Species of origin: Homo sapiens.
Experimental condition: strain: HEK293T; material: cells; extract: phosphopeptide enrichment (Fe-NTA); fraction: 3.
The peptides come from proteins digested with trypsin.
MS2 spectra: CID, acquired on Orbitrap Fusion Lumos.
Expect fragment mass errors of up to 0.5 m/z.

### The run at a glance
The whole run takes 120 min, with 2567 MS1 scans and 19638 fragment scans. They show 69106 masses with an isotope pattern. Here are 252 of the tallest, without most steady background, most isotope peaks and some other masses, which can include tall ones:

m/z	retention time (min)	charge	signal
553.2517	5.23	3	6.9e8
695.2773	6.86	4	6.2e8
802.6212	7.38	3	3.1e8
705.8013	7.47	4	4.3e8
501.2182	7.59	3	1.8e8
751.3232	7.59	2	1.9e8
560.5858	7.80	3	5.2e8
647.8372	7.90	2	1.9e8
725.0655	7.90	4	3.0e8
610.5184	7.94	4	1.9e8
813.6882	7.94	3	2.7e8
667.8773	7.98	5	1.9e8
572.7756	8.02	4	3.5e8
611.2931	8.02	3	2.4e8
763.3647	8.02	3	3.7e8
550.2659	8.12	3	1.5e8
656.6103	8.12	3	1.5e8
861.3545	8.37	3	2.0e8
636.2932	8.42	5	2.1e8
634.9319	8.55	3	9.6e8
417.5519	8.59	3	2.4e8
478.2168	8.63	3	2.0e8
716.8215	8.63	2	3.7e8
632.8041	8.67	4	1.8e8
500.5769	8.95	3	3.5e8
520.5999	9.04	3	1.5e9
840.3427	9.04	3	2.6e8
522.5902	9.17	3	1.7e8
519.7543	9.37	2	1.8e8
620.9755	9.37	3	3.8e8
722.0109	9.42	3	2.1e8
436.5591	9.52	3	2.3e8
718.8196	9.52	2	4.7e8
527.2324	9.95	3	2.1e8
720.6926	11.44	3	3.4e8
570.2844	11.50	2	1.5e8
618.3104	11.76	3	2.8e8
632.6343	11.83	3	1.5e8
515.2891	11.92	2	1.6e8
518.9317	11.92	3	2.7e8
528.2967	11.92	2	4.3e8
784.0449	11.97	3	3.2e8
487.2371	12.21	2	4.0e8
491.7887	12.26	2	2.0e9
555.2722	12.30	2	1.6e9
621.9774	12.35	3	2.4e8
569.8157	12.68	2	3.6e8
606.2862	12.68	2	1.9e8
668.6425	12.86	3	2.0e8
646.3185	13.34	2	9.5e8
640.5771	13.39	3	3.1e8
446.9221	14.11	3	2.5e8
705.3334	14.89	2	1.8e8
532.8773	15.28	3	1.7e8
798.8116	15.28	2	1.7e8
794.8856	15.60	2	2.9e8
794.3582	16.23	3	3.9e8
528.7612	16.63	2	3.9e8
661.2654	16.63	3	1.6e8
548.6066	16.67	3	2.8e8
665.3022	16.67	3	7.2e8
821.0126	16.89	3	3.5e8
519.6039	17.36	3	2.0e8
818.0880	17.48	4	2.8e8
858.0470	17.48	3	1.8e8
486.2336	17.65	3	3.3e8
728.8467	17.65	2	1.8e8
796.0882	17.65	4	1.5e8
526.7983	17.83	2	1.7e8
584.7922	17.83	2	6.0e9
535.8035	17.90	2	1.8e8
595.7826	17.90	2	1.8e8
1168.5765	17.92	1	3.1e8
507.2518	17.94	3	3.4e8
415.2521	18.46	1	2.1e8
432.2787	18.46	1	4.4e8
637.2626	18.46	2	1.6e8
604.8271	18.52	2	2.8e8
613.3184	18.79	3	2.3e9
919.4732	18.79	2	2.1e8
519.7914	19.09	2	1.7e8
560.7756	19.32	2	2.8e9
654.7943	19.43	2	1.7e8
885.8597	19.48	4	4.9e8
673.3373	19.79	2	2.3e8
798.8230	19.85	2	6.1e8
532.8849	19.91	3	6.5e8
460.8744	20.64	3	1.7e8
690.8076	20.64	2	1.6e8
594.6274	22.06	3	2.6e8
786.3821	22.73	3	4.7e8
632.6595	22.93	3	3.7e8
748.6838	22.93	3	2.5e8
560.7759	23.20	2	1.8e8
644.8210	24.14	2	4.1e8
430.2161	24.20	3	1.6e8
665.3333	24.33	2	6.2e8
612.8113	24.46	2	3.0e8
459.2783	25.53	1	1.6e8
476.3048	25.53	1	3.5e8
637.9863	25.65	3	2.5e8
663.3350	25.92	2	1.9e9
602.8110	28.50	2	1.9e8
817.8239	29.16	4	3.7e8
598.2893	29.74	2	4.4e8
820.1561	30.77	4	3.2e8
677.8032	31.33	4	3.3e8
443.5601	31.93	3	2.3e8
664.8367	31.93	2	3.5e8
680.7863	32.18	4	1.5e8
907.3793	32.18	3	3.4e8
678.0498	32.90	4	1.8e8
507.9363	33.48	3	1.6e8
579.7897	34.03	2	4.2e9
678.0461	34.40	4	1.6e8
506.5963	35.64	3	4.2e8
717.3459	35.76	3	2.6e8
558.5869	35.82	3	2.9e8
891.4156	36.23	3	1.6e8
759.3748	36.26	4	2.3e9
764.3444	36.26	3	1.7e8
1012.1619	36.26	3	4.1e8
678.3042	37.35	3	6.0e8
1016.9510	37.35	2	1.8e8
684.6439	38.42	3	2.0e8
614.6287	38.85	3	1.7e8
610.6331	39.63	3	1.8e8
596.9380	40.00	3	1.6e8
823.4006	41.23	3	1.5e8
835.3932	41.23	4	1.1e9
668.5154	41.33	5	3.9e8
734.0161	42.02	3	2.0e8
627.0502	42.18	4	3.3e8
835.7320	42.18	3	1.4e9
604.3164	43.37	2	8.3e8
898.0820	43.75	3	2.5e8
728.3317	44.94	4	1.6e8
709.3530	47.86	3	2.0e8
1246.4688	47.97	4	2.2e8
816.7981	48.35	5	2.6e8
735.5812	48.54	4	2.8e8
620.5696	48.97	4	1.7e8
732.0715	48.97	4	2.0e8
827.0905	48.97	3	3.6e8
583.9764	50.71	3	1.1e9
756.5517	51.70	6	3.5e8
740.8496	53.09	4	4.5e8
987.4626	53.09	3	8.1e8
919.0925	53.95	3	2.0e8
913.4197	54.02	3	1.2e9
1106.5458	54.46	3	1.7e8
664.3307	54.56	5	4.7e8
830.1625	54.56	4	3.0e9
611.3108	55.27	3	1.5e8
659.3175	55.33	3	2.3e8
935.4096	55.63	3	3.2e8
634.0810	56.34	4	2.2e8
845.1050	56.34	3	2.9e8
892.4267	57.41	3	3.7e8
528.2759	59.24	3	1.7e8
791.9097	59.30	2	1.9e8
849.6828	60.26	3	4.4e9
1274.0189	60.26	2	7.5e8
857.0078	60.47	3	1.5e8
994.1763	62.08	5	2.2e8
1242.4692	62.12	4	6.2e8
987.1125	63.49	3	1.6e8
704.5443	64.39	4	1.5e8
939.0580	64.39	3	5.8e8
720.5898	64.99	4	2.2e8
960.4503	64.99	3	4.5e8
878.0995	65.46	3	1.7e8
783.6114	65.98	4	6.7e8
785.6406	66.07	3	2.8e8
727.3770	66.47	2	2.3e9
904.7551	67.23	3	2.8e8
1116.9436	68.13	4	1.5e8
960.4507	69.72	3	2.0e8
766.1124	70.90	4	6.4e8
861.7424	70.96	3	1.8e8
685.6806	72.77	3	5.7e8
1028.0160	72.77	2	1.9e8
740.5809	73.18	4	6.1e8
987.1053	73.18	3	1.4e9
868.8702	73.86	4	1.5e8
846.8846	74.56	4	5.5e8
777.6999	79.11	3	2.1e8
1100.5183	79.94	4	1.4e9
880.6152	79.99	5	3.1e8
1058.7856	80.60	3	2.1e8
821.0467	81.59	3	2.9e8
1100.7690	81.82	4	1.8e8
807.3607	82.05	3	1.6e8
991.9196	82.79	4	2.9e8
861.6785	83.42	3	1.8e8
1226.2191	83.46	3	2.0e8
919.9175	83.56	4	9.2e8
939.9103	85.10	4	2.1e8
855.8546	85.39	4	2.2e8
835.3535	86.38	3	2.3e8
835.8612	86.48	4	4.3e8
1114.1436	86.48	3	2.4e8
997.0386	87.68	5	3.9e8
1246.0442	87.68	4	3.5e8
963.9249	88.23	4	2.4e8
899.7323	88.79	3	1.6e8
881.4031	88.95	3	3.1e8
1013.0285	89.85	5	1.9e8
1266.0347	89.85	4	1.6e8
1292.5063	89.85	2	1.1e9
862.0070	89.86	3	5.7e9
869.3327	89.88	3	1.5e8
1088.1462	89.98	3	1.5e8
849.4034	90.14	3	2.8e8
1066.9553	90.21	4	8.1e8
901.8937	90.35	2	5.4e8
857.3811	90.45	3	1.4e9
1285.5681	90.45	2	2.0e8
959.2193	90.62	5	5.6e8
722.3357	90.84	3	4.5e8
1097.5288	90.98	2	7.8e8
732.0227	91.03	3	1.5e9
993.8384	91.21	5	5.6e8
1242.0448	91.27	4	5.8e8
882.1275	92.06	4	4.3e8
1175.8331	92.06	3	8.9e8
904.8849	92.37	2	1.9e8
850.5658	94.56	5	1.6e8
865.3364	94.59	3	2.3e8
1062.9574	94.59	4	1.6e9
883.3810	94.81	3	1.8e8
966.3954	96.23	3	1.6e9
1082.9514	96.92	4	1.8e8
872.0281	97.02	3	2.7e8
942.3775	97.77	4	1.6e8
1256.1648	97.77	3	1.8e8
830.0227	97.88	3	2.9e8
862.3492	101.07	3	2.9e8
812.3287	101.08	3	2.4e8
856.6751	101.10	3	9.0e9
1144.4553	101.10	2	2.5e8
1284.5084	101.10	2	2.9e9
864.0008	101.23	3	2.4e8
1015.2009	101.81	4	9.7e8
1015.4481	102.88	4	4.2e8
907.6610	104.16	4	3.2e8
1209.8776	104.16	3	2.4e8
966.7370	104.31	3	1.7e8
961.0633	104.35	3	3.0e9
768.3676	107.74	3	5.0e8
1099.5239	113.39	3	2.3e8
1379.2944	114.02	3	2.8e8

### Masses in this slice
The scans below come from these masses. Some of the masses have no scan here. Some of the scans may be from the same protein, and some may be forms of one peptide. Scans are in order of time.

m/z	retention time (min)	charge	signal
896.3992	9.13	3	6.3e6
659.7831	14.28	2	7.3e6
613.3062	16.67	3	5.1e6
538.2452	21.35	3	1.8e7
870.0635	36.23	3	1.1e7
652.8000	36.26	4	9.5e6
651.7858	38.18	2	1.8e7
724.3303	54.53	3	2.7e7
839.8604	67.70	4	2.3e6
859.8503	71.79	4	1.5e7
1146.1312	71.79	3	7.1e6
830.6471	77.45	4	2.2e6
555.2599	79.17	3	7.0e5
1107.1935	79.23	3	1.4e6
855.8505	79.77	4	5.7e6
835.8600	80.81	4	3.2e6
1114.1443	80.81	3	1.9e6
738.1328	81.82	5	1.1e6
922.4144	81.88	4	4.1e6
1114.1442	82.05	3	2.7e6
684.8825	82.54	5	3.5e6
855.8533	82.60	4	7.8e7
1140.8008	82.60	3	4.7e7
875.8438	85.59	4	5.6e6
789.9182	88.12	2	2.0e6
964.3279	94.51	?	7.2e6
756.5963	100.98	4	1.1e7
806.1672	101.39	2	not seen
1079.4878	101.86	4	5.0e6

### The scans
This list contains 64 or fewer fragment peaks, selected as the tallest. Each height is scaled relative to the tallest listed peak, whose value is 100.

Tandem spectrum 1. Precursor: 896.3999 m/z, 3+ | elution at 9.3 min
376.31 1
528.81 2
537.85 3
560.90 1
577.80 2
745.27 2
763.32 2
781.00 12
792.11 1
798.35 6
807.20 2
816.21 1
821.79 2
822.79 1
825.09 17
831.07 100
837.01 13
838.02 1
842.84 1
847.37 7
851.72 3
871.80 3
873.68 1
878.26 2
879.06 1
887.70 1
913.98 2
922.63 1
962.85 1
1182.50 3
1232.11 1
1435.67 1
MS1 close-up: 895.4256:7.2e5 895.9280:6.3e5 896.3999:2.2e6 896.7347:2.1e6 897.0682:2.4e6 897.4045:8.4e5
Interpreted peaks: 825.09 -> y(11) 2+; 1435.67 -> y(10)-H3PO4; 528.81 -> b(5)-H3PO4 2+; 781.00 -> b(8)-H2O 2+
Ranking: {"(tmt)-K(tmt)RS(ph)EDES(ph)ETEDEEEK(tmt)": 0.50, "(tmt)-K(tmt)RS(ph)EDESET(ph)EDEEEK(tmt)": 0.35, "(tmt)-K(tmt)RSEDES(ph)ET(ph)EDEEEK(tmt)": 0.10}
The doubt is over which residue is modified.
From: DNA replication licensing factor MCM3 (MCM3, P25205)

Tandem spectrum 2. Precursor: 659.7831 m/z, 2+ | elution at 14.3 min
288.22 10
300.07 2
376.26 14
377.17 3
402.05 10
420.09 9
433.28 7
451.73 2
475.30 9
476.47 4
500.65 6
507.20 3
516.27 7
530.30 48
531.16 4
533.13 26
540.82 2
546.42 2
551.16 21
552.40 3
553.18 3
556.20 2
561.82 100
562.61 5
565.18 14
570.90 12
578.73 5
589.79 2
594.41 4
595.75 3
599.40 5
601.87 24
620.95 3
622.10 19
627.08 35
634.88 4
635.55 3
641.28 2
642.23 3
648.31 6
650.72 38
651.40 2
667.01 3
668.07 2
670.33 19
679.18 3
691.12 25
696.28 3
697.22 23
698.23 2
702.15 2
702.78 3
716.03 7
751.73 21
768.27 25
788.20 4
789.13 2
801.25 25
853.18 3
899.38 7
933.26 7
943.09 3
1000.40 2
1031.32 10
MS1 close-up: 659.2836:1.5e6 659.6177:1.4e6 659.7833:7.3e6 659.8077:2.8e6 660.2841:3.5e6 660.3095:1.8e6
Interpreted peaks: 376.26 -> y(1) +K(tmt); 433.28 -> y(2) +G; 530.30 -> y(3) +P; 697.22 -> y(4) +S(ph); 768.27 -> y(5) +A; 899.38 -> y(6) +M; 1000.40 -> y(7) +T; 500.65 -> y(7) 2+; 565.18 -> y(8) 2+ +E; 420.09 -> b(3) +(ac)-M(ox)ET; 551.16 -> b(4) +M; 622.10 -> b(5) +A; 599.40 -> y(4)-H3PO4; 670.33 -> y(5)-H3PO4; 451.73 -> y(7)-H3PO4 2+; 516.27 -> y(8)-H3PO4 2+; 402.05 -> b(3)-H2O; 533.13 -> b(4)-H2O; 691.12 -> b(6)-H3PO4; 788.20 -> b(7)-H3PO4; 650.72 -> precursor-H2O 2+; 377.17 -> y(1) isotope; 531.16 -> y(3) isotope; 698.23 -> y(4) isotope
Ranking: {"(ac)-M(ox)ETMAS(ph)PGK(tmt)": 0.99}
From: Importin subunit alpha-7 (KPNA6, O60684)

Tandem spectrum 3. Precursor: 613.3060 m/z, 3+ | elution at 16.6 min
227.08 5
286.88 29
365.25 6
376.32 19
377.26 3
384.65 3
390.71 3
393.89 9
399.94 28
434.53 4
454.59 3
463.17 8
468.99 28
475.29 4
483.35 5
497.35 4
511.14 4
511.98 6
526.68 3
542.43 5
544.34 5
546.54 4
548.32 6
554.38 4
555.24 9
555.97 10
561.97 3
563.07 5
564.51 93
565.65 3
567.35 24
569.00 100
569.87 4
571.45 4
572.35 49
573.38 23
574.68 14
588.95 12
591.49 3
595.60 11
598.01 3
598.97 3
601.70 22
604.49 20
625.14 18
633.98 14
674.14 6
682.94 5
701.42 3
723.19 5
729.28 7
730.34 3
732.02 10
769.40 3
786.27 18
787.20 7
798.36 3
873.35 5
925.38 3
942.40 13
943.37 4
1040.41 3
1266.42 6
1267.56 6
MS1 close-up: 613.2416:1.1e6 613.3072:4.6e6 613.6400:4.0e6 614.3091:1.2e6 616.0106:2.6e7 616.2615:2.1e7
Interpreted peaks: 376.32 -> y(1) +K(tmt); 475.29 -> y(2) +V; 572.35 -> y(3) +P; 286.88 -> y(3) 2+; 701.42 -> y(4) +E; 798.36 -> y(5) +P; 399.94 -> y(5) 2+; 483.35 -> y(6) 2+ +S(ph); 526.68 -> y(7) 2+ +S; 544.34 -> b(3) +(tmt)-EAN; 729.28 -> b(5) +AN; 786.27 -> b(6) +G; 393.89 -> b(6) 2+; 873.35 -> b(7) +S; 1040.41 -> b(8) +S(ph); 569.00 -> b(9) 2+ +P; 1266.42 -> b(10) +E; 633.98 -> b(10) 2+; 554.38 -> y(3)-H2O; 598.97 -> y(10)-H3PO4 2+; 942.40 -> b(8)-H3PO4; 555.24 -> y(8) 2+ or y(3)-NH3; 625.14 -> b(10)-H2O 2+ or b(10)-NH3 2+; 732.02 -> b(12) 2+ or y(12)-NH3 2+; 377.26 -> y(1) isotope; 573.38 -> y(3) isotope; 730.34 -> b(5) isotope; 787.20 -> b(6) isotope; 943.37 -> b(8)-H3PO4 isotope; 1267.56 -> b(10) isotope
Ranking: {"(tmt)-EANANGSS(ph)PEPVK(tmt)": 0.98}
From: MAP7 domain-containing protein 1 (MAP7D1, Q3KQU3)

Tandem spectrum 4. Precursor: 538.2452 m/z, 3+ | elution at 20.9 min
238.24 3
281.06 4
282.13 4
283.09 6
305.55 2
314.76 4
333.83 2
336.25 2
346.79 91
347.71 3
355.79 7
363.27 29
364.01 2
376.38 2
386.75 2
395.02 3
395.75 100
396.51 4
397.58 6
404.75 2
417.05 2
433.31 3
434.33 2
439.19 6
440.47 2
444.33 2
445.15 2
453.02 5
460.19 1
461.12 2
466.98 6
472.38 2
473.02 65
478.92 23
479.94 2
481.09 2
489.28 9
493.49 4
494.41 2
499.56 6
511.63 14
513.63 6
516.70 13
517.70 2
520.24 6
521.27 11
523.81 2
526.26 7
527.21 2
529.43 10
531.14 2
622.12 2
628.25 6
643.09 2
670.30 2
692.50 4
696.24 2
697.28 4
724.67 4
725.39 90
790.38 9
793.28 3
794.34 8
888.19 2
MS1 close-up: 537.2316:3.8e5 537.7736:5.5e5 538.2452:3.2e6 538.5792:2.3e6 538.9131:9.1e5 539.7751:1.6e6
Interpreted peaks: 628.25 -> y(6); 314.76 -> y(6) 2+; 725.39 -> y(7) +P; 363.27 -> y(7) 2+; 790.38 -> b(5)-H3PO4; 395.75 -> b(5)-H3PO4 2+
Ranking: {"(tmt)-S(ph)RGPT(ph)PPAMGPR": 0.99}
From: MAP7 domain-containing protein 1 (MAP7D1, Q3KQU3)

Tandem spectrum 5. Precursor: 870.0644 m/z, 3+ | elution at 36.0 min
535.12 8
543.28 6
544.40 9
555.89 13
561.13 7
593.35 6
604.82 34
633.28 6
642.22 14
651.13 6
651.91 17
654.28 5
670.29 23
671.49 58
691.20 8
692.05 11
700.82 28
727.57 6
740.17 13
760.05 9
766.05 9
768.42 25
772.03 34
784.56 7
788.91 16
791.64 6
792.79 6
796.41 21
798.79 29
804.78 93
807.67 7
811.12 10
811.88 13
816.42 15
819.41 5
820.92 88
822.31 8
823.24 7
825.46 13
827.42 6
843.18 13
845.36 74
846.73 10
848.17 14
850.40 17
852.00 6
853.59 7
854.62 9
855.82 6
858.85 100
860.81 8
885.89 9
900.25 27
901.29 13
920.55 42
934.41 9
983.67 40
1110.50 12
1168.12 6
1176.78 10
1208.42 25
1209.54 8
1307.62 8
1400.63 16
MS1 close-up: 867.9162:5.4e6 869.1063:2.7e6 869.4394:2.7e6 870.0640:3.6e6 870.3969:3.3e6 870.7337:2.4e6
Interpreted peaks: 671.49 -> y(4); 1208.42 -> y(9); 604.82 -> y(9) 2+; 1307.62 -> y(10) +V; 1400.63 -> b(10); 885.89 -> b(14) 2+; 555.89 -> y(9)-H3PO4 2+; 543.28 -> b(3)-NH3; 768.42 -> b(5)-NH3; 854.62 -> b(6)-H3PO4; 934.41 -> b(6)-H2O; 692.05 -> b(10)-H2O 2+; 819.41 -> b(13)-H2O 2+; 920.55 -> b(15)-H3PO4 2+; 700.82 -> b(10) 2+ or b(11)-H3PO4 2+
Ranking: {"(tmt)-RSSQPS(ph)PT(ph)AVPASDS(ph)PPTK(tmt)": 0.60, "(tmt)-RS(ph)SQPS(ph)PTAVPASDS(ph)PPTK(tmt)": 0.10, "(tmt)-RSS(ph)QPS(ph)PTAVPASDS(ph)PPTK(tmt)": 0.05}
The doubt is over which residue is modified.
From: MAP7 domain-containing protein 1 (MAP7D1, Q3KQU3), if the peptide is right

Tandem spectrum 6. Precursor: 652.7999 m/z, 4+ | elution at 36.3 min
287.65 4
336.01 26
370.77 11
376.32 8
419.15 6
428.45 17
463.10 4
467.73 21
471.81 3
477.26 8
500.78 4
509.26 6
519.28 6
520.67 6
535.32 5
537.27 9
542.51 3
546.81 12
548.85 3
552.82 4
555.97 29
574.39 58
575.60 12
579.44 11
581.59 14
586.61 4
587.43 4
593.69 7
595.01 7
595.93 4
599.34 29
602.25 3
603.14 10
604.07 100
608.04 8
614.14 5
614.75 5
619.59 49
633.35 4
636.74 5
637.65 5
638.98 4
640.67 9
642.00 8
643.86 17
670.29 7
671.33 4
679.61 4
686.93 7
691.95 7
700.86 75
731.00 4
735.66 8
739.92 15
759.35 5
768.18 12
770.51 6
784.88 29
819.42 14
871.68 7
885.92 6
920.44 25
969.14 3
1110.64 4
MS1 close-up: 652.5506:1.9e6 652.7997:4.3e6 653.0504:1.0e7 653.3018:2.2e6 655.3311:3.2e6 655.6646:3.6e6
Interpreted peaks: 376.32 -> y(1) +K(tmt); 574.39 -> y(3) +PT; 768.18 -> b(4); 700.86 -> b(10) 2+; 784.88 -> b(12) 2+ +PA; 885.92 -> b(14) 2+ +SD; 370.77 -> y(5)-H3PO4 2+; 428.45 -> y(6)-H3PO4 2+; 471.81 -> y(7)-H3PO4 2+; 1110.64 -> y(9)-H3PO4; 555.97 -> y(9)-H3PO4 2+; 739.92 -> y(13)-H3PO4 2+; 535.32 -> b(2)-H2O; 670.29 -> b(4)-H3PO4; 467.73 -> b(6)-H3PO4 2+; 602.25 -> b(9)-H3PO4 2+; 819.42 -> b(13)-H2O 2+; 920.44 -> b(15)-H3PO4 2+; 969.14 -> b(16)-H3PO4 2+
Ranking: {"(tmt)-RS(ph)SQPS(ph)PTAVPASDS(ph)PPTK(tmt)": 0.35, "(tmt)-RSS(ph)QPS(ph)PTAVPASDS(ph)PPTK(tmt)": 0.30, "(tmt)-RSSQPS(ph)PT(ph)AVPASDS(ph)PPTK(tmt)": 0.15}
The doubt is over which residue is modified.
From: MAP7 domain-containing protein 1 (MAP7D1, Q3KQU3)

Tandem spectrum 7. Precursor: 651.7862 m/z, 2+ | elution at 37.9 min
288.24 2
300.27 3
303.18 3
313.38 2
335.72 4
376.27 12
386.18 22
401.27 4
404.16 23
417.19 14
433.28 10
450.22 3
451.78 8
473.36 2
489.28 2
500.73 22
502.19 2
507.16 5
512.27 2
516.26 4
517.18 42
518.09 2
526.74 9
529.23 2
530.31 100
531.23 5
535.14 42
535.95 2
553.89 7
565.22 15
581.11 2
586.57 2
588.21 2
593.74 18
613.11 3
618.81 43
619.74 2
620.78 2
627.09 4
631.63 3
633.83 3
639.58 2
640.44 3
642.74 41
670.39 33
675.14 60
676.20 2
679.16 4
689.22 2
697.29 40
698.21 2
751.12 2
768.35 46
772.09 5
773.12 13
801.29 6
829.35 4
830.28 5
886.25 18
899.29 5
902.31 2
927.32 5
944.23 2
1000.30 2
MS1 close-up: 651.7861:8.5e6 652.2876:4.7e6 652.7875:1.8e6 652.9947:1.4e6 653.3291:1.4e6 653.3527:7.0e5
Against scan 2, this peptide measures about 15.99 Da lighter. Shared peaks include that scan's y(1), y(2), y(3), y(4), y(5), y(7) 2+ and y(8) 2+. Moved by the same mass: that scan's b(3) to 404.16, b(4) to 535.14.
Interpreted peaks: 376.27 -> y(1) +K(tmt); 433.28 -> y(2) +G; 530.31 -> y(3) +P; 697.29 -> y(4) +S(ph); 768.35 -> y(5) +A; 450.22 -> y(6) 2+ +M; 500.73 -> y(7) 2+ +T; 565.22 -> y(8) 2+ +E; 303.18 -> b(2) +(ac)-ME; 404.16 -> b(3) +T; 535.14 -> b(4) +M; 773.12 -> b(6) +AS(ph); 927.32 -> b(8) +PG; 300.27 -> y(4)-H3PO4 2+; 670.39 -> y(5)-H3PO4; 335.72 -> y(5)-H3PO4 2+; 801.29 -> y(6)-H3PO4; 401.27 -> y(6)-H3PO4 2+; 451.78 -> y(7)-H3PO4 2+; 516.26 -> y(8)-H3PO4 2+; 386.18 -> b(3)-H2O; 517.18 -> b(4)-H2O; 588.21 -> b(5)-H2O; 675.14 -> b(6)-H3PO4; 829.35 -> b(8)-H3PO4; 507.16 -> a(4); 642.74 -> precursor-H2O 2+; 518.09 -> b(4)-H2O isotope; 531.23 -> y(3) isotope; 535.95 -> b(4) isotope; 676.20 -> b(6)-H3PO4 isotope; 698.21 -> y(4) isotope
Ranking: {"(ac)-METMAS(ph)PGK(tmt)": 0.99}
From: Importin subunit alpha-7 (KPNA6, O60684)

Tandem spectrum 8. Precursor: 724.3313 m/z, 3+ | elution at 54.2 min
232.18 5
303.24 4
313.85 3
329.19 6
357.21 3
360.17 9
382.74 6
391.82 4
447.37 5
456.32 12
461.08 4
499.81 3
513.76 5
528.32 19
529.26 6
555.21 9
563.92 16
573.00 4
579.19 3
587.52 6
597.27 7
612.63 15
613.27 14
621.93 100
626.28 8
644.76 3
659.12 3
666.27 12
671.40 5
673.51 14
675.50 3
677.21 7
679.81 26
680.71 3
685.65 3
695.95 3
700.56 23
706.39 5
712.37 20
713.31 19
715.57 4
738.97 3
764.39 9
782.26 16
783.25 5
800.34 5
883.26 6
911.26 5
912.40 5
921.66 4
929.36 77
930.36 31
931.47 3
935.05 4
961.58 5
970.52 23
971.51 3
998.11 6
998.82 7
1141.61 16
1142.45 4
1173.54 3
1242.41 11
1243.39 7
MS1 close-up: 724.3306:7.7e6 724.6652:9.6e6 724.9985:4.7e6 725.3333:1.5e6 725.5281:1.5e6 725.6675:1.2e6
Interpreted peaks: 232.18 -> y(2) +GR; 303.24 -> y(3) +A; 528.32 -> y(5) +PQ; 782.26 -> y(7) +SS(ph); 883.26 -> y(8) +T; 499.81 -> y(9) 2+ +D; 1242.41 -> y(11) +PF; 621.93 -> y(11) 2+; 329.19 -> b(1) +(tmt)-V; 555.21 -> b(3) +PE; 626.28 -> b(4) +A; 800.34 -> b(6) +SS; 929.36 -> b(7) +E; 1173.54 -> b(9) +PF; 644.76 -> b(10) 2+ +D; 738.97 -> b(12) 2+ +TS; 970.52 -> b(16) 2+; 998.82 -> b(17) 2+ +G; 597.27 -> y(6)-H3PO4; 612.63 -> y(11)-H2O 2+; 764.39 -> y(14)-H2O 2+; 529.26 -> y(5) isotope; 783.25 -> y(7) isotope; 930.36 -> b(7) isotope; 1243.39 -> y(11) isotope
Ranking: {"(tmt)-VPEASSEPFDTSS(ph)PQAGR": 0.95}
From: Zinc fingers and homeoboxes protein 3 (ZHX3, Q9H4I2)

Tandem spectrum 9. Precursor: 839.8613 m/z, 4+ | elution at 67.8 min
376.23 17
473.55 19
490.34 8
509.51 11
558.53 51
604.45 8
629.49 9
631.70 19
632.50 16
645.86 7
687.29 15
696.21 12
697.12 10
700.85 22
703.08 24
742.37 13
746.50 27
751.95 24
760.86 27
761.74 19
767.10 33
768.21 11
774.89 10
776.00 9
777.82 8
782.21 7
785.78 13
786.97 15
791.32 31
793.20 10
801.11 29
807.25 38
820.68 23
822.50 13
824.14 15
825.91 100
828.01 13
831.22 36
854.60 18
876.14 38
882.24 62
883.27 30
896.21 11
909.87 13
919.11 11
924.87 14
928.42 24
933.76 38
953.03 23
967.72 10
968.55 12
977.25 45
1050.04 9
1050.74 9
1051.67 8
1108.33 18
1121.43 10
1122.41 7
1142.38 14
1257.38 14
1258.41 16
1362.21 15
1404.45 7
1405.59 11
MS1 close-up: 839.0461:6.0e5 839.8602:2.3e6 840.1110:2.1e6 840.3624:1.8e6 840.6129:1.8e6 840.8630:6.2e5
Interpreted peaks: 376.23 -> y(1) +K(tmt); 791.32 -> y(4) +HT(ph)P; 558.53 -> y(7) 2+ +PQV; 631.70 -> y(8) 2+ +M(ox); 696.21 -> y(9) 2+ +E; 876.14 -> y(12) 2+ +TEE; 933.76 -> y(13) 2+ +D; 977.25 -> y(14) 2+ +S; 1050.74 -> y(15) 2+ +F; 700.85 -> y(15) 3+; 1108.33 -> y(16) 2+ +D; 825.91 -> y(18) 3+ +PY; 604.45 -> b(4); 767.10 -> b(5) +Y; 882.24 -> b(6) +D; 1142.38 -> b(8) +PY; 1257.38 -> b(9) +D; 1404.45 -> b(10) +F; 854.60 -> b(13) 2+ +SDT; 919.11 -> b(14) 2+ +E; 1121.43 -> b(17) 2+ +EEM(ox); 909.87 -> b(14)-H2O 2+; 760.86 -> y(10) 2+ or y(17)-H3PO4 3+; 768.21 -> b(5) isotope; 883.27 -> b(6) isotope
Ranking: {"(tmt)-DGDSYDPYDFSDTEEEM(ox)PQVHT(ph)PK(tmt)": 0.99}
From: DNA replication licensing factor MCM3 (MCM3, P25205)

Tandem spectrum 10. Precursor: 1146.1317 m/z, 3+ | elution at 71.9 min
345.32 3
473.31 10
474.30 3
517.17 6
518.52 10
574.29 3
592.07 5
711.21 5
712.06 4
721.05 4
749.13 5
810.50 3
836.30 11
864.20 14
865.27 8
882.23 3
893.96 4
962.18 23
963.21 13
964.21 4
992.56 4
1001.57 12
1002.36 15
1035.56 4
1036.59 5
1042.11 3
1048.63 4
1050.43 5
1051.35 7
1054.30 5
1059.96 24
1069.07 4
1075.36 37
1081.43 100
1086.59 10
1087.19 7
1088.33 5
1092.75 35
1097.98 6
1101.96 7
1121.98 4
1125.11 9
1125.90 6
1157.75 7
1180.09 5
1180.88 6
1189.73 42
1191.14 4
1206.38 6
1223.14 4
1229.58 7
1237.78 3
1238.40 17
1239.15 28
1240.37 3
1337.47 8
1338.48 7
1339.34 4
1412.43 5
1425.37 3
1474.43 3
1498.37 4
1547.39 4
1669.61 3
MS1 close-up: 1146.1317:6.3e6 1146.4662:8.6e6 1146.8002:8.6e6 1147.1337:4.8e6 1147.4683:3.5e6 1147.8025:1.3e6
Compared with scan 9, the neutral mass is about 79.96 Da heavier. Recurring here: scan 9's y(15) 2+. Moved by the same mass: scan 9's b(6) to 962.18, b(9) to 1337.47.
Interpreted peaks: 473.31 -> y(2) +PK(tmt); 574.29 -> y(3) +T; 810.50 -> y(5) +VH; 1035.56 -> y(7) +PQ; 518.52 -> y(7) 2+; 721.05 -> y(10) 2+ +EEM(ox); 836.30 -> y(12) 2+ +TE; 1050.43 -> y(15) 2+ +FS(ph)D; 1189.73 -> y(17) 2+ +YD; 1238.40 -> y(18) 2+ +P; 345.32 -> b(1) +(tmt)-D; 517.17 -> b(3) +GD; 962.18 -> b(6) +S(ph)YD; 1337.47 -> b(9) +PYD; 1001.57 -> y(15)-H3PO4 2+; 1054.30 -> b(15)-H2O 2+; 864.20 -> y(19) 3+ or b(6)-H3PO4; 474.30 -> y(2) isotope; 963.21 -> b(6) isotope; 1338.48 -> b(9) isotope
Ranking: {"(tmt)-DGDS(ph)YDPYDFS(ph)DTEEEM(ox)PQVHTPK(tmt)": 0.85, "(tmt)-DGDS(ph)YDPYDFSDT(ph)EEEM(ox)PQVHTPK(tmt)": 0.15}
The doubt is over which residue is modified.
From: DNA replication licensing factor MCM3 (MCM3, P25205)

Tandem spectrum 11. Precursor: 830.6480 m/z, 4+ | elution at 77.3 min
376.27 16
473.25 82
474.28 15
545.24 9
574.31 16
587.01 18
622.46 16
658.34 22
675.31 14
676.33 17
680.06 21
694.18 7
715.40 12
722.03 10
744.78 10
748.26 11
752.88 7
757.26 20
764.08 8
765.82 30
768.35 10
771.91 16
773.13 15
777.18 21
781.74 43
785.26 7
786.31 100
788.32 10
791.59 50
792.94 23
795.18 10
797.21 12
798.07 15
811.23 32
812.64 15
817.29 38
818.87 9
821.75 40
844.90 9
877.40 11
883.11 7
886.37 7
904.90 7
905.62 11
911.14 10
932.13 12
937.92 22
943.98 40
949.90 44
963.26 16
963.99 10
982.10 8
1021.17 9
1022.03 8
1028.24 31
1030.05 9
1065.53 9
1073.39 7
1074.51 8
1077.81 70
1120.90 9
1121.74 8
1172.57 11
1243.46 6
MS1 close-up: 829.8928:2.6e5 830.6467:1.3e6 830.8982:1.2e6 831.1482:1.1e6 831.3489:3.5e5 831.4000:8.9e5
Interpreted peaks: 376.27 -> y(1) +K(tmt); 473.25 -> y(2) +P; 574.31 -> y(3) +T; 675.31 -> y(4) +T; 1074.51 -> y(18) 2+; 545.24 -> b(3) +(tmt)-TDV; 658.34 -> b(4) +I; 786.31 -> b(5) +Q; 1073.39 -> b(8) +GDD; 1172.57 -> b(9) +V; 1243.46 -> b(10) +A; 765.82 -> b(13) 2+ +DAT; 1028.24 -> b(17) 2+; 1077.81 -> b(18) 2+ +V; 1120.90 -> b(19) 2+ +S; 886.37 -> y(14)-H2O 2+; 1030.05 -> y(17)-H2O 2+; 768.35 -> b(5)-H2O; 904.90 -> b(15)-H2O 2+; 474.28 -> y(2) isotope
Ranking: {"(tmt)-TDVIQGDDVADATS(ph)EVEVSSTSETTPK(tmt)": 0.65, "(tmt)-TDVIQGDDVADAT(ph)SEVEVSSTSETTPK(tmt)": 0.10}
The doubt is over which residue is modified.
From: E3 SUMO-protein ligase RanBP2 (RANBP2, P49792), if the peptide is right

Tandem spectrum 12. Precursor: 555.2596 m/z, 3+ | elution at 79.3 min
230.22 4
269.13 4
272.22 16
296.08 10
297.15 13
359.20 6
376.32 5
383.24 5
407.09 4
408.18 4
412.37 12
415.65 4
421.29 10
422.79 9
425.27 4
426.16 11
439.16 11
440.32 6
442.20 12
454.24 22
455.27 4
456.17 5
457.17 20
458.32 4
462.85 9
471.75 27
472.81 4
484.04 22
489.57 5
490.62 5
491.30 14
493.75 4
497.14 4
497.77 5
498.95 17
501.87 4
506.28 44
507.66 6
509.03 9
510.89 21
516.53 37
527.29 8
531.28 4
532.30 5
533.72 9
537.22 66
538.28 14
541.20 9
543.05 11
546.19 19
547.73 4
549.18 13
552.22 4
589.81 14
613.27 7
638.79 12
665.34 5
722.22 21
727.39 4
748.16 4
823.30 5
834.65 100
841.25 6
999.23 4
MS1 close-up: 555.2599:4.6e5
Interpreted peaks: 272.22 -> y(2) +PR; 439.16 -> y(3) +S(ph); 552.22 -> y(4) +L; 665.34 -> y(5) +I; 722.22 -> y(6) +G; 412.37 -> y(7) 2+ +T; 506.28 -> b(2) +(tmt)-FE; 841.25 -> b(5) +S(ph)PA; 471.75 -> b(6) 2+ +T; 613.27 -> b(9) 2+ +GIL; 454.24 -> y(4)-H3PO4; 422.79 -> b(6)-H3PO4 2+; 462.85 -> b(6)-H2O 2+; 491.30 -> b(7)-H2O 2+; 421.29 -> b(5) 2+ or y(3)-H2O; 455.27 -> y(4)-H3PO4 isotope
Ranking: {"(tmt)-FES(ph)PATGILS(ph)PR": 0.98}
From: E3 SUMO-protein ligase RanBP2 (RANBP2, P49792)

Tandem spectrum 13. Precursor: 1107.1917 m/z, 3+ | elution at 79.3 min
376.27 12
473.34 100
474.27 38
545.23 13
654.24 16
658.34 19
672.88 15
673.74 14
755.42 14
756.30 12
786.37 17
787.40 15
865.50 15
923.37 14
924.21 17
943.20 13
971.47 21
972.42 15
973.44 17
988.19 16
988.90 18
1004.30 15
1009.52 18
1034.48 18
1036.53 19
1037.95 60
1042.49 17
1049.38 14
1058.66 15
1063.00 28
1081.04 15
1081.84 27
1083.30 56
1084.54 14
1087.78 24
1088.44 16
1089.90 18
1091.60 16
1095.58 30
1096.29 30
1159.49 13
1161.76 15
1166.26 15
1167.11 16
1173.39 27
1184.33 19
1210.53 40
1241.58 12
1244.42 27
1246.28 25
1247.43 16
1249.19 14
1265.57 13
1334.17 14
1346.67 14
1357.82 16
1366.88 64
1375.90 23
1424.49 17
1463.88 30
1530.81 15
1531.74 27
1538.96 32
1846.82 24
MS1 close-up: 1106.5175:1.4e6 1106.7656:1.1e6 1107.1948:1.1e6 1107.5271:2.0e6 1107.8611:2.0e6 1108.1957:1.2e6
Interpreted peaks: 376.27 -> y(1) +K(tmt); 473.34 -> y(2) +P; 654.24 -> y(3) +T(ph); 755.42 -> y(4) +T; 971.47 -> y(6) +SE; 1159.49 -> y(8) +ST; 545.23 -> b(3) +(tmt)-TDV; 658.34 -> b(4) +I; 1530.81 -> b(13); 923.37 -> b(16) 2+ +SEV; 988.19 -> b(17) 2+ +E; 1037.95 -> b(18) 2+ +V; 1081.04 -> b(19) 2+ +S; 1424.49 -> b(25) 2+; 1166.26 -> b(21)-H2O 2+; 1463.88 -> b(26)-H2O 2+; 786.37 -> b(5) or y(5)-H3PO4; 474.27 -> y(2) isotope; 972.42 -> y(6) isotope
Ranking: {"(tmt)-TDVIQGDDVADATSEVEVSSTSETT(ph)PK(tmt)": 0.85, "(tmt)-TDVIQGDDVADATSEVEVSSTSET(ph)TPK(tmt)": 0.10}
The doubt is over which residue is modified.
From: E3 SUMO-protein ligase RanBP2 (RANBP2, P49792)

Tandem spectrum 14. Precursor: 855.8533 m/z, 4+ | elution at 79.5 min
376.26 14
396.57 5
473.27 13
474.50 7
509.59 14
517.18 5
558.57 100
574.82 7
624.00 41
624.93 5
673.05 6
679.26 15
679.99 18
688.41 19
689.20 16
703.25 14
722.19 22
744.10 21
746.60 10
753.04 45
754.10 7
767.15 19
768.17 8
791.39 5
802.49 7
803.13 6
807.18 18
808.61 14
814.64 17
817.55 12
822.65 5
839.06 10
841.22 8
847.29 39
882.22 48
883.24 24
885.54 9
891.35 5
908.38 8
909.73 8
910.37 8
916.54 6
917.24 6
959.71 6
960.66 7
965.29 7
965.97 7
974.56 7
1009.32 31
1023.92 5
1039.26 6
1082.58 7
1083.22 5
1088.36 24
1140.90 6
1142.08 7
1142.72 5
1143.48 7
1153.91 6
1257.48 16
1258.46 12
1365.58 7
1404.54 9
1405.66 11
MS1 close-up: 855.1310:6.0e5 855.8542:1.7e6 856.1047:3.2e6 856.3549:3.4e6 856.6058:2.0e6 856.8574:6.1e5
Compared with scan 9, the neutral mass is about 63.97 Da heavier. Recurring here: scan 9's b(5), b(6), b(9), b(10), y(1), y(4) and y(7) 2+. Shifted by that mass, divided by the ion's charge: scan 9's y(12) 2+ to 908.38, y(13) 2+ to 965.29, y(14) 2+ to 1009.32, y(15) 2+ to 1082.58, y(15) 3+ to 722.19.
Interpreted peaks: 376.26 -> y(1) +K(tmt); 473.27 -> y(2) +P; 791.39 -> y(4) +HT(ph); 558.57 -> y(7) 2+ +PQV; 624.00 -> y(8) 2+ +M; 688.41 -> y(9) 2+ +E; 753.04 -> y(10) 2+ +E; 817.55 -> y(11) 2+ +E; 908.38 -> y(12) 2+ +T(ph); 965.29 -> y(13) 2+ +D; 1009.32 -> y(14) 2+ +S; 1082.58 -> y(15) 2+ +F; 722.19 -> y(15) 3+; 847.29 -> y(18) 3+ +PYD; 517.18 -> b(3) +(tmt)-DGD; 767.15 -> b(5) +SY; 882.22 -> b(6) +D; 1257.48 -> b(9) +PYD; 1404.54 -> b(10) +F; 1088.36 -> b(16) 2+; 574.82 -> y(8)-H3PO4 2+; 916.54 -> y(13)-H3PO4 2+; 909.73 -> b(14)-H3PO4 2+; 509.59 -> y(6) 2+ or y(7)-H3PO4 2+; 814.64 -> y(17) 3+ or y(18)-H3PO4 3+; 885.54 -> y(19) 3+ or b(13)-H2O 2+; 768.17 -> b(5) isotope; 883.24 -> b(6) isotope; 1258.46 -> b(9) isotope
Ranking: {"(tmt)-DGDSYDPYDFSDT(ph)EEEMPQVHT(ph)PK(tmt)": 0.85, "(tmt)-DGDSYDPYDFS(ph)DTEEEMPQVHT(ph)PK(tmt)": 0.15}
The doubt is over which residue is modified.
From: DNA replication licensing factor MCM3 (MCM3, P25205)

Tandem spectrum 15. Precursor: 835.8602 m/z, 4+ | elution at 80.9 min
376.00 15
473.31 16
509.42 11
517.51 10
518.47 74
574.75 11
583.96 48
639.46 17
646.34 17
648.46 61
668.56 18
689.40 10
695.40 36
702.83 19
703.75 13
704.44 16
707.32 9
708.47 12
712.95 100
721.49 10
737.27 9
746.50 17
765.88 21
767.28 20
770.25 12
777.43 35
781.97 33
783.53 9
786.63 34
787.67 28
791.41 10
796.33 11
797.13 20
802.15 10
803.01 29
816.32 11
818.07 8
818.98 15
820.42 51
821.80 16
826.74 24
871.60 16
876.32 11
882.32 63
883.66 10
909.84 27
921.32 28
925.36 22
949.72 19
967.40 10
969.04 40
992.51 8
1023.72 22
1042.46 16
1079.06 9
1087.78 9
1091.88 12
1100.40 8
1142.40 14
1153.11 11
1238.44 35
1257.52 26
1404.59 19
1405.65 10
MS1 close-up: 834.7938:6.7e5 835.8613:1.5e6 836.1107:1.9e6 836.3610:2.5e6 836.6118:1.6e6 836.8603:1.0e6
Against scan 14, this peptide measures about 79.97 Da lighter. Shared peaks include that scan's b(5), b(6), b(9), b(10) and y(2). Moved by the same mass, divided by the ion's charge: that scan's y(7) 2+ to 518.47, y(8) 2+ to 583.96, y(9) 2+ to 648.46, y(10) 2+ to 712.95, y(11) 2+ to 777.43.
Interpreted peaks: 473.31 -> y(2) +PK(tmt); 518.47 -> y(7) 2+; 583.96 -> y(8) 2+ +M; 648.46 -> y(9) 2+ +E; 712.95 -> y(10) 2+ +E; 777.43 -> y(11) 2+ +E; 925.36 -> y(13) 2+ +DT(ph); 969.04 -> y(14) 2+ +S; 1042.46 -> y(15) 2+ +F; 695.40 -> y(15) 3+; 1100.40 -> y(16) 2+ +D; 820.42 -> y(18) 3+ +PY; 767.28 -> b(5); 882.32 -> b(6) +D; 1142.40 -> b(8) +PY; 1257.52 -> b(9) +D; 1404.59 -> b(10) +F; 1023.72 -> b(15) 2+; 1087.78 -> b(16) 2+ +E; 818.98 -> y(12)-H3PO4 2+; 1238.44 -> y(19)-H3PO4 2+; 909.84 -> b(14)-H3PO4 2+; 1079.06 -> b(16)-H2O 2+; 1153.11 -> b(18)-H3PO4 2+; 1405.65 -> b(10) isotope
Ranking: {"(tmt)-DGDSYDPYDFSDT(ph)EEEMPQVHTPK(tmt)": 0.90, "(tmt)-DGDSYDPYDFS(ph)DTEEEMPQVHTPK(tmt)": 0.05}
The doubt is over which residue is modified.
From: DNA replication licensing factor MCM3 (MCM3, P25205)

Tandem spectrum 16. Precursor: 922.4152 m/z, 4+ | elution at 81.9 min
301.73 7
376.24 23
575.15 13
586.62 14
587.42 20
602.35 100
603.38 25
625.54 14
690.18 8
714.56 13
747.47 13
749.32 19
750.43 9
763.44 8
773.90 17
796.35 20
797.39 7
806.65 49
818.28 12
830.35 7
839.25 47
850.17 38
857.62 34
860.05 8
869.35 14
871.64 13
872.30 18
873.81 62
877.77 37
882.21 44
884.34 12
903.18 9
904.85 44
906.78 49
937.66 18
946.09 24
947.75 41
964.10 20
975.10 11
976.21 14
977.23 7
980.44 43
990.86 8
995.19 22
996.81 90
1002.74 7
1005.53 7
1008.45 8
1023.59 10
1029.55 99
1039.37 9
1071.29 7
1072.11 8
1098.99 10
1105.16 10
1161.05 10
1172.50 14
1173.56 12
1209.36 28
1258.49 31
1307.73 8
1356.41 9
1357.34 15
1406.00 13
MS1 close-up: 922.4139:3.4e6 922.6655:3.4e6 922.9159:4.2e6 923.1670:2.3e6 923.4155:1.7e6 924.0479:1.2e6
Interpreted peaks: 376.24 -> y(1) +K(tmt); 602.35 -> y(3) +PE; 301.73 -> y(3) 2+; 749.32 -> y(4) +M(ox); 1172.50 -> y(8); 850.17 -> y(12) 2+; 575.15 -> b(3) +(tmt)-DDD; 995.19 -> b(12) 2+; 1258.49 -> b(16) 2+; 839.25 -> b(16) 3+; 1406.00 -> b(19) 2+ +PVV; 980.44 -> b(20) 3+ +Q; 1005.53 -> y(21)-H3PO4 3+; 625.54 -> b(7)-H3PO4 2+; 690.18 -> b(8)-H3PO4 2+; 747.47 -> b(9)-H3PO4 2+; 946.09 -> b(12)-H3PO4 2+; 1002.74 -> b(13)-H3PO4 2+; 1071.29 -> b(14)-H3PO4 2+; 1209.36 -> b(16)-H3PO4 2+; 806.65 -> b(16)-H3PO4 3+; 947.75 -> b(20)-H3PO4 3+; 996.81 -> b(21)-H3PO4 3+; 796.35 -> b(9) 2+ or b(15) 3+; 904.85 -> b(19)-H3PO4 3+ or b(18) 3+; 937.66 -> b(19) 3+ or b(11) 2+; 1356.41 -> b(18) 2+ or b(19)-H3PO4 2+; 603.38 -> y(3) isotope; 750.43 -> y(4) isotope; 1173.56 -> y(8) isotope
Ranking: {"(tmt)-DDDAYK(tmt)T(ph)EDS(ph)DDIHFEPVVQM(ox)PEK(tmt)": 0.85, "(tmt)-DDDAY(ph)K(tmt)TEDS(ph)DDIHFEPVVQM(ox)PEK(tmt)": 0.10}
The doubt is over which residue is modified.
From: E3 SUMO-protein ligase RanBP2 (RANBP2, P49792) (or a close relative)

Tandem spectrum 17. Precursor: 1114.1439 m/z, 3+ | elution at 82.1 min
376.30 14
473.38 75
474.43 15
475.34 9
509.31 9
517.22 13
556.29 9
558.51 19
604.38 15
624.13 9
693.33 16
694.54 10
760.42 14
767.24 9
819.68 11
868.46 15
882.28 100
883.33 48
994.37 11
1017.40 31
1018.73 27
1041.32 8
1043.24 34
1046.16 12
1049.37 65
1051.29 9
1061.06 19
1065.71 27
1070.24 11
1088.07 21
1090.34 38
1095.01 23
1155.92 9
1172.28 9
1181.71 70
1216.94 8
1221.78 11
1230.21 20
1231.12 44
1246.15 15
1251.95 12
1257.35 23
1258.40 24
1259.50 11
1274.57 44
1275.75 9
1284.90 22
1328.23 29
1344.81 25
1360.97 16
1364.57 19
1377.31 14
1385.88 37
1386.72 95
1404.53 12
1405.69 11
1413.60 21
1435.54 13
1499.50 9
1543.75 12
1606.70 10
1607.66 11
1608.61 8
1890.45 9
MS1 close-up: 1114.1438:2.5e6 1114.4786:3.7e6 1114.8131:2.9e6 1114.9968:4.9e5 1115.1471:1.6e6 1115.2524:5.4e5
The same neutral mass as scan 15, at another charge. A modification may sit on another residue here, which would move the fragments between the two sites. Recurring here: that scan's b(5), b(6), b(9), b(10) and y(2).
Interpreted peaks: 376.30 -> y(1) +K(tmt); 473.38 -> y(2) +P; 1018.73 -> y(6); 558.51 -> y(7) 2+ +P; 624.13 -> y(8) 2+ +M; 1181.71 -> y(17) 2+; 1230.21 -> y(18) 2+ +P; 517.22 -> b(3) +(tmt)-DGD; 604.38 -> b(4) +S; 767.24 -> b(5) +Y; 882.28 -> b(6) +D; 1257.35 -> b(9) +PYD; 1404.53 -> b(10) +F; 1606.70 -> b(12) +SD; 556.29 -> y(3)-H3PO4; 693.33 -> y(4)-H3PO4; 1017.40 -> y(7)-H3PO4; 509.31 -> y(7)-H3PO4 2+; 1051.29 -> y(16)-H3PO4 2+; 1216.94 -> b(19)-H2O 2+; 1385.88 -> b(22)-H3PO4 2+; 474.43 -> y(2) isotope; 883.33 -> b(6) isotope; 1405.69 -> b(10) isotope; 1607.66 -> b(12) isotope
Ranking: {"(tmt)-DGDSYDPYDFSDTEEEMPQVHT(ph)PK(tmt)": 0.98}
From: DNA replication licensing factor MCM3 (MCM3, P25205)

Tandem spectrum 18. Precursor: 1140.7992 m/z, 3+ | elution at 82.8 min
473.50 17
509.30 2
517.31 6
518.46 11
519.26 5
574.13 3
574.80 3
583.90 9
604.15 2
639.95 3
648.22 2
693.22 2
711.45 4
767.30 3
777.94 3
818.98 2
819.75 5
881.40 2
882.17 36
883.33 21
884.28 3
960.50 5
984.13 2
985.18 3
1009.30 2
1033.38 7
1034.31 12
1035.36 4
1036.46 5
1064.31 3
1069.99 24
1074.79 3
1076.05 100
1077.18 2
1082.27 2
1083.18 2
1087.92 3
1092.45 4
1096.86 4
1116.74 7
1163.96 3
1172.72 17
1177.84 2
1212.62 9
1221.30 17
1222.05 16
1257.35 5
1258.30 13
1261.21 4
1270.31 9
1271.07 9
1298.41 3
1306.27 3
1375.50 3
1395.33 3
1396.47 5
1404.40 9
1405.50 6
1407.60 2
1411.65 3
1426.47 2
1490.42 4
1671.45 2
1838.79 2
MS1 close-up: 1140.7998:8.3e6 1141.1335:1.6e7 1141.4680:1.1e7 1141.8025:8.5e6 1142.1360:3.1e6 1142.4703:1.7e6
The same neutral mass as scan 14, at another charge, but 3 min later. A modification may sit on another residue here, which would move the fragments between the two sites. Shared peaks include that scan's b(5), b(6), b(9), b(10) and y(15) 2+.
Interpreted peaks: 574.13 -> y(3) +TPK(tmt); 711.45 -> y(4) +H; 518.46 -> y(7) 2+ +PQV; 583.90 -> y(8) 2+ +M; 648.22 -> y(9) 2+ +E; 1082.27 -> y(15) 2+; 1221.30 -> y(17) 2+ +YD; 1270.31 -> y(18) 2+ +P; 604.15 -> b(4); 767.30 -> b(5) +Y; 882.17 -> b(6) +D; 1257.35 -> b(9) +PYD; 1404.40 -> b(10) +F; 693.22 -> y(4)-H2O; 1407.60 -> y(10)-NH3; 818.98 -> y(12)-H3PO4 2+; 1033.38 -> y(15)-H3PO4 2+; 1172.72 -> y(17)-H3PO4 2+; 1212.62 -> y(17)-H2O 2+; 883.33 -> b(6) isotope; 1405.50 -> b(10) isotope
Ranking: {"(tmt)-DGDSYDPYDFS(ph)DT(ph)EEEMPQVHTPK(tmt)": 0.98}
From: DNA replication licensing factor MCM3 (MCM3, P25205)

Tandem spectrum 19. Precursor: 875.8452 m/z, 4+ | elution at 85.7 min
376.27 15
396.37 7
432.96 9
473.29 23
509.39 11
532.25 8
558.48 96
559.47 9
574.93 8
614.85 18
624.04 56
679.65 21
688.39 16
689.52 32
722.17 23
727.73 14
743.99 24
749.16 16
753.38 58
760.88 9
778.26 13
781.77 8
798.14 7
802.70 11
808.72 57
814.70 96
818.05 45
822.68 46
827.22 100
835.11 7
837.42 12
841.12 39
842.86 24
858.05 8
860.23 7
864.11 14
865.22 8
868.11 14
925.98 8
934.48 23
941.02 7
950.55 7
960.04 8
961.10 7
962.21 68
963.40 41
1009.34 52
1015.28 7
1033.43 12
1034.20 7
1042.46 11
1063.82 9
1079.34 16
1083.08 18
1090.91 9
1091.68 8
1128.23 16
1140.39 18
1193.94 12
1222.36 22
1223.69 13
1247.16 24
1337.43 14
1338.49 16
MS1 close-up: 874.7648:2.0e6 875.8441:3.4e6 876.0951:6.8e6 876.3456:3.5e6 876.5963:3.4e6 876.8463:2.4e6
Relative to scan 14, this peptide measures about 79.97 Da heavier. Shared peaks include scan 14's y(1), y(2), y(7) 2+, y(8) 2+, y(9) 2+, y(14) 2+ and y(15) 3+. Shifted by that mass, divided by the ion's charge: that scan's b(6) to 962.21, b(9) to 1337.43, b(16) 2+ to 1128.23.
Interpreted peaks: 376.27 -> y(1) +K(tmt); 473.29 -> y(2) +P; 396.37 -> y(4) 2+ +HT(ph); 558.48 -> y(7) 2+ +PQV; 624.04 -> y(8) 2+ +M; 688.39 -> y(9) 2+ +E; 868.11 -> y(12) 2+ +TEE; 1009.34 -> y(14) 2+ +S(ph)D; 722.17 -> y(15) 3+ +F; 1140.39 -> y(16) 2+ +D; 814.70 -> y(17) 3+ +Y; 962.21 -> b(6); 1222.36 -> b(8) +PY; 1337.43 -> b(9) +D; 934.48 -> b(13) 2+; 1063.82 -> b(15) 2+ +EE; 1128.23 -> b(16) 2+ +E; 574.93 -> y(8)-H3PO4 2+; 960.04 -> y(14)-H3PO4 2+; 1033.43 -> y(15)-H3PO4 2+; 689.52 -> y(15)-H3PO4 3+; 1090.91 -> y(16)-H3PO4 2+; 749.16 -> b(5)-H3PO4; 835.11 -> b(12)-H3PO4 2+; 963.40 -> b(6) isotope
Ranking: {"(tmt)-DGDS(ph)YDPYDFS(ph)DTEEEMPQVHT(ph)PK(tmt)": 0.70, "(tmt)-DGDS(ph)YDPYDFSDT(ph)EEEMPQVHT(ph)PK(tmt)": 0.15, "(tmt)-DGDSY(ph)DPYDFS(ph)DTEEEMPQVHT(ph)PK(tmt)": 0.05}
The doubt is over which residue is modified.
From: DNA replication licensing factor MCM3 (MCM3, P25205)

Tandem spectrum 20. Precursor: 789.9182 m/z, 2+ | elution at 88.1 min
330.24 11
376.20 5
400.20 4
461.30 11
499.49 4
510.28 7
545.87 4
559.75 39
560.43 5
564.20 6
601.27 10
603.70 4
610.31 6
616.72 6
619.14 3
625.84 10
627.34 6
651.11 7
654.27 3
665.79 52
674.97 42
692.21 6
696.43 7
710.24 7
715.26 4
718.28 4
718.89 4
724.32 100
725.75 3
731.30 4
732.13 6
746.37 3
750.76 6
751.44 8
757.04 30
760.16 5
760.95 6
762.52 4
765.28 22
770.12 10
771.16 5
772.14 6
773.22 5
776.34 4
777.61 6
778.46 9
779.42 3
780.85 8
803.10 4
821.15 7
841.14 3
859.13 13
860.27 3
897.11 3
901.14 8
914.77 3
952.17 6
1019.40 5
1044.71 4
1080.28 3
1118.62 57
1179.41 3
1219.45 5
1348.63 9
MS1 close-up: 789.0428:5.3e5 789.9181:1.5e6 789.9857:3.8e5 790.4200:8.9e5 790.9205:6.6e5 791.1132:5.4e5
Interpreted peaks: 461.30 -> y(4); 560.43 -> y(5) +V; 400.20 -> b(2) +(tmt)-AV; 499.49 -> b(3) +V; 627.34 -> b(4) +Q; 1019.40 -> b(7) +S(ph)PQ; 1118.62 -> b(8) +V; 1348.63 -> b(10) +TE; 610.31 -> b(4)-NH3; 696.43 -> b(5)-H3PO4; 776.34 -> b(5)-H2O
Ranking: {"(tmt)-AVVQS(ph)PQVTEVL": 0.99}
From: MAP7 domain-containing protein 1 (MAP7D1, Q3KQU3)

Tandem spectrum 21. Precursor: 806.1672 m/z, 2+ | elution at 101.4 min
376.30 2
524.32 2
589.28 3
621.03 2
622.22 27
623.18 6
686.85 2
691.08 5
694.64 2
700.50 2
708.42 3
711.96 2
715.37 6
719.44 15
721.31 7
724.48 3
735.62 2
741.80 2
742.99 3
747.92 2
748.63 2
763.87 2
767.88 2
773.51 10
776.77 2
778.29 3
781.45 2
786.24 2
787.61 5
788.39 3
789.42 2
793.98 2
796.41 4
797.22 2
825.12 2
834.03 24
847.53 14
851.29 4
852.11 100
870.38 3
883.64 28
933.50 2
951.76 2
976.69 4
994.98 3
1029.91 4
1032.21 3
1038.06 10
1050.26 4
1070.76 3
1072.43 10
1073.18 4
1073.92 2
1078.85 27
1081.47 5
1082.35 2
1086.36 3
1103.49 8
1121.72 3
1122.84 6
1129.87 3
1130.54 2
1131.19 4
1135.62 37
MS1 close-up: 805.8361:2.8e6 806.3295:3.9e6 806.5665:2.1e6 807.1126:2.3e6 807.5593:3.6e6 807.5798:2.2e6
Interpreted peaks: -
Ranking: none found

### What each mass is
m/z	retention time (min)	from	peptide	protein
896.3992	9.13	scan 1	(tmt)-K(tmt)RS(ph)EDES(ph)ETEDEEEK(tmt) (site uncertain)	MCM3
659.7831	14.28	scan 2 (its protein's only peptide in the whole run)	(ac)-M(ox)ETMAS(ph)PGK(tmt)	KPNA6 (rests on one peptide)
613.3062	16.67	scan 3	(tmt)-EANANGSS(ph)PEPVK(tmt)	MAP7D1
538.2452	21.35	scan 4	(tmt)-S(ph)RGPT(ph)PPAMGPR	MAP7D1
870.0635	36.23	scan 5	(tmt)-RSSQPS(ph)PT(ph)AVPASDS(ph)PPTK(tmt) (uncertain)	MAP7D1, if the peptide is right
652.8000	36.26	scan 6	(tmt)-RS(ph)SQPS(ph)PTAVPASDS(ph)PPTK(tmt) (site uncertain)	MAP7D1
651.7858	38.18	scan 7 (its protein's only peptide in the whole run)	(ac)-METMAS(ph)PGK(tmt)	KPNA6 (rests on one peptide)
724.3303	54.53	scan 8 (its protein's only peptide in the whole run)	(tmt)-VPEASSEPFDTSS(ph)PQAGR	ZHX3 (rests on one peptide)
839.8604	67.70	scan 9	(tmt)-DGDSYDPYDFSDTEEEM(ox)PQVHT(ph)PK(tmt)	MCM3
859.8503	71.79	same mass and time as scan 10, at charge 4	(tmt)-DGDS(ph)YDPYDFS(ph)DTEEEM(ox)PQVHTPK(tmt) (site uncertain)	MCM3
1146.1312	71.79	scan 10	(tmt)-DGDS(ph)YDPYDFS(ph)DTEEEM(ox)PQVHTPK(tmt) (site uncertain)	MCM3
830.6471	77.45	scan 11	(tmt)-TDVIQGDDVADATS(ph)EVEVSSTSETTPK(tmt) (uncertain)	RANBP2, if the peptide is right
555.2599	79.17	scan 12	(tmt)-FES(ph)PATGILS(ph)PR	RANBP2
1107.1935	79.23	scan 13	(tmt)-TDVIQGDDVADATSEVEVSSTSETT(ph)PK(tmt) (site uncertain)	RANBP2
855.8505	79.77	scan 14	(tmt)-DGDSYDPYDFSDT(ph)EEEMPQVHT(ph)PK(tmt) (site uncertain)	MCM3
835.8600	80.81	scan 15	(tmt)-DGDSYDPYDFSDT(ph)EEEMPQVHTPK(tmt) (site uncertain)	MCM3
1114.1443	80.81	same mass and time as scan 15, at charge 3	(tmt)-DGDSYDPYDFSDT(ph)EEEMPQVHTPK(tmt) (site uncertain)	MCM3
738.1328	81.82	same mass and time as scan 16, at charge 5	(tmt)-DDDAYK(tmt)T(ph)EDS(ph)DDIHFEPVVQM(ox)PEK(tmt) (site uncertain)	RANBP2 (or a close relative)
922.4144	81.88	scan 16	(tmt)-DDDAYK(tmt)T(ph)EDS(ph)DDIHFEPVVQM(ox)PEK(tmt) (site uncertain)	RANBP2 (or a close relative)
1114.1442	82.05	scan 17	(tmt)-DGDSYDPYDFSDTEEEMPQVHT(ph)PK(tmt)	MCM3
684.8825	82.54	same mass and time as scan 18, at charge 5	(tmt)-DGDSYDPYDFS(ph)DT(ph)EEEMPQVHTPK(tmt)	MCM3
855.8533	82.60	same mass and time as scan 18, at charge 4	(tmt)-DGDSYDPYDFS(ph)DT(ph)EEEMPQVHTPK(tmt)	MCM3
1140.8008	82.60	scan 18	(tmt)-DGDSYDPYDFS(ph)DT(ph)EEEMPQVHTPK(tmt)	MCM3
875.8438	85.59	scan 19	(tmt)-DGDS(ph)YDPYDFS(ph)DTEEEMPQVHT(ph)PK(tmt) (site uncertain)	MCM3
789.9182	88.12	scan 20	(tmt)-AVVQS(ph)PQVTEVL	MAP7D1
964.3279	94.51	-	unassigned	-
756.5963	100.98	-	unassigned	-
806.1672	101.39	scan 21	unassigned	-
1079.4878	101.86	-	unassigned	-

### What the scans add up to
- Scans 1, 9, 10, 14, 15, 17, 18 and 19: 2 peptides of DNA replication licensing factor MCM3 (MCM3, P25205). These scans cover residues 666-680 and 701-724 of its 808 residues.
- Scans 3, 4, 6 and 20: 4 peptides of MAP7 domain-containing protein 1 (MAP7D1, Q3KQU3). These scans cover residues 93-104, 111-129, 735-747 and 830-841 of its 841 residues. Scan 5 may belong here too.
- Scans 12, 13 and 16: 3 peptides of E3 SUMO-protein ligase RanBP2 (RANBP2, P49792). These scans cover residues 946-957, 1999-2022 and 2480-2506 of its 3224 residues. 1 of the peptides could also come from a close relative. Scan 11 may belong here too.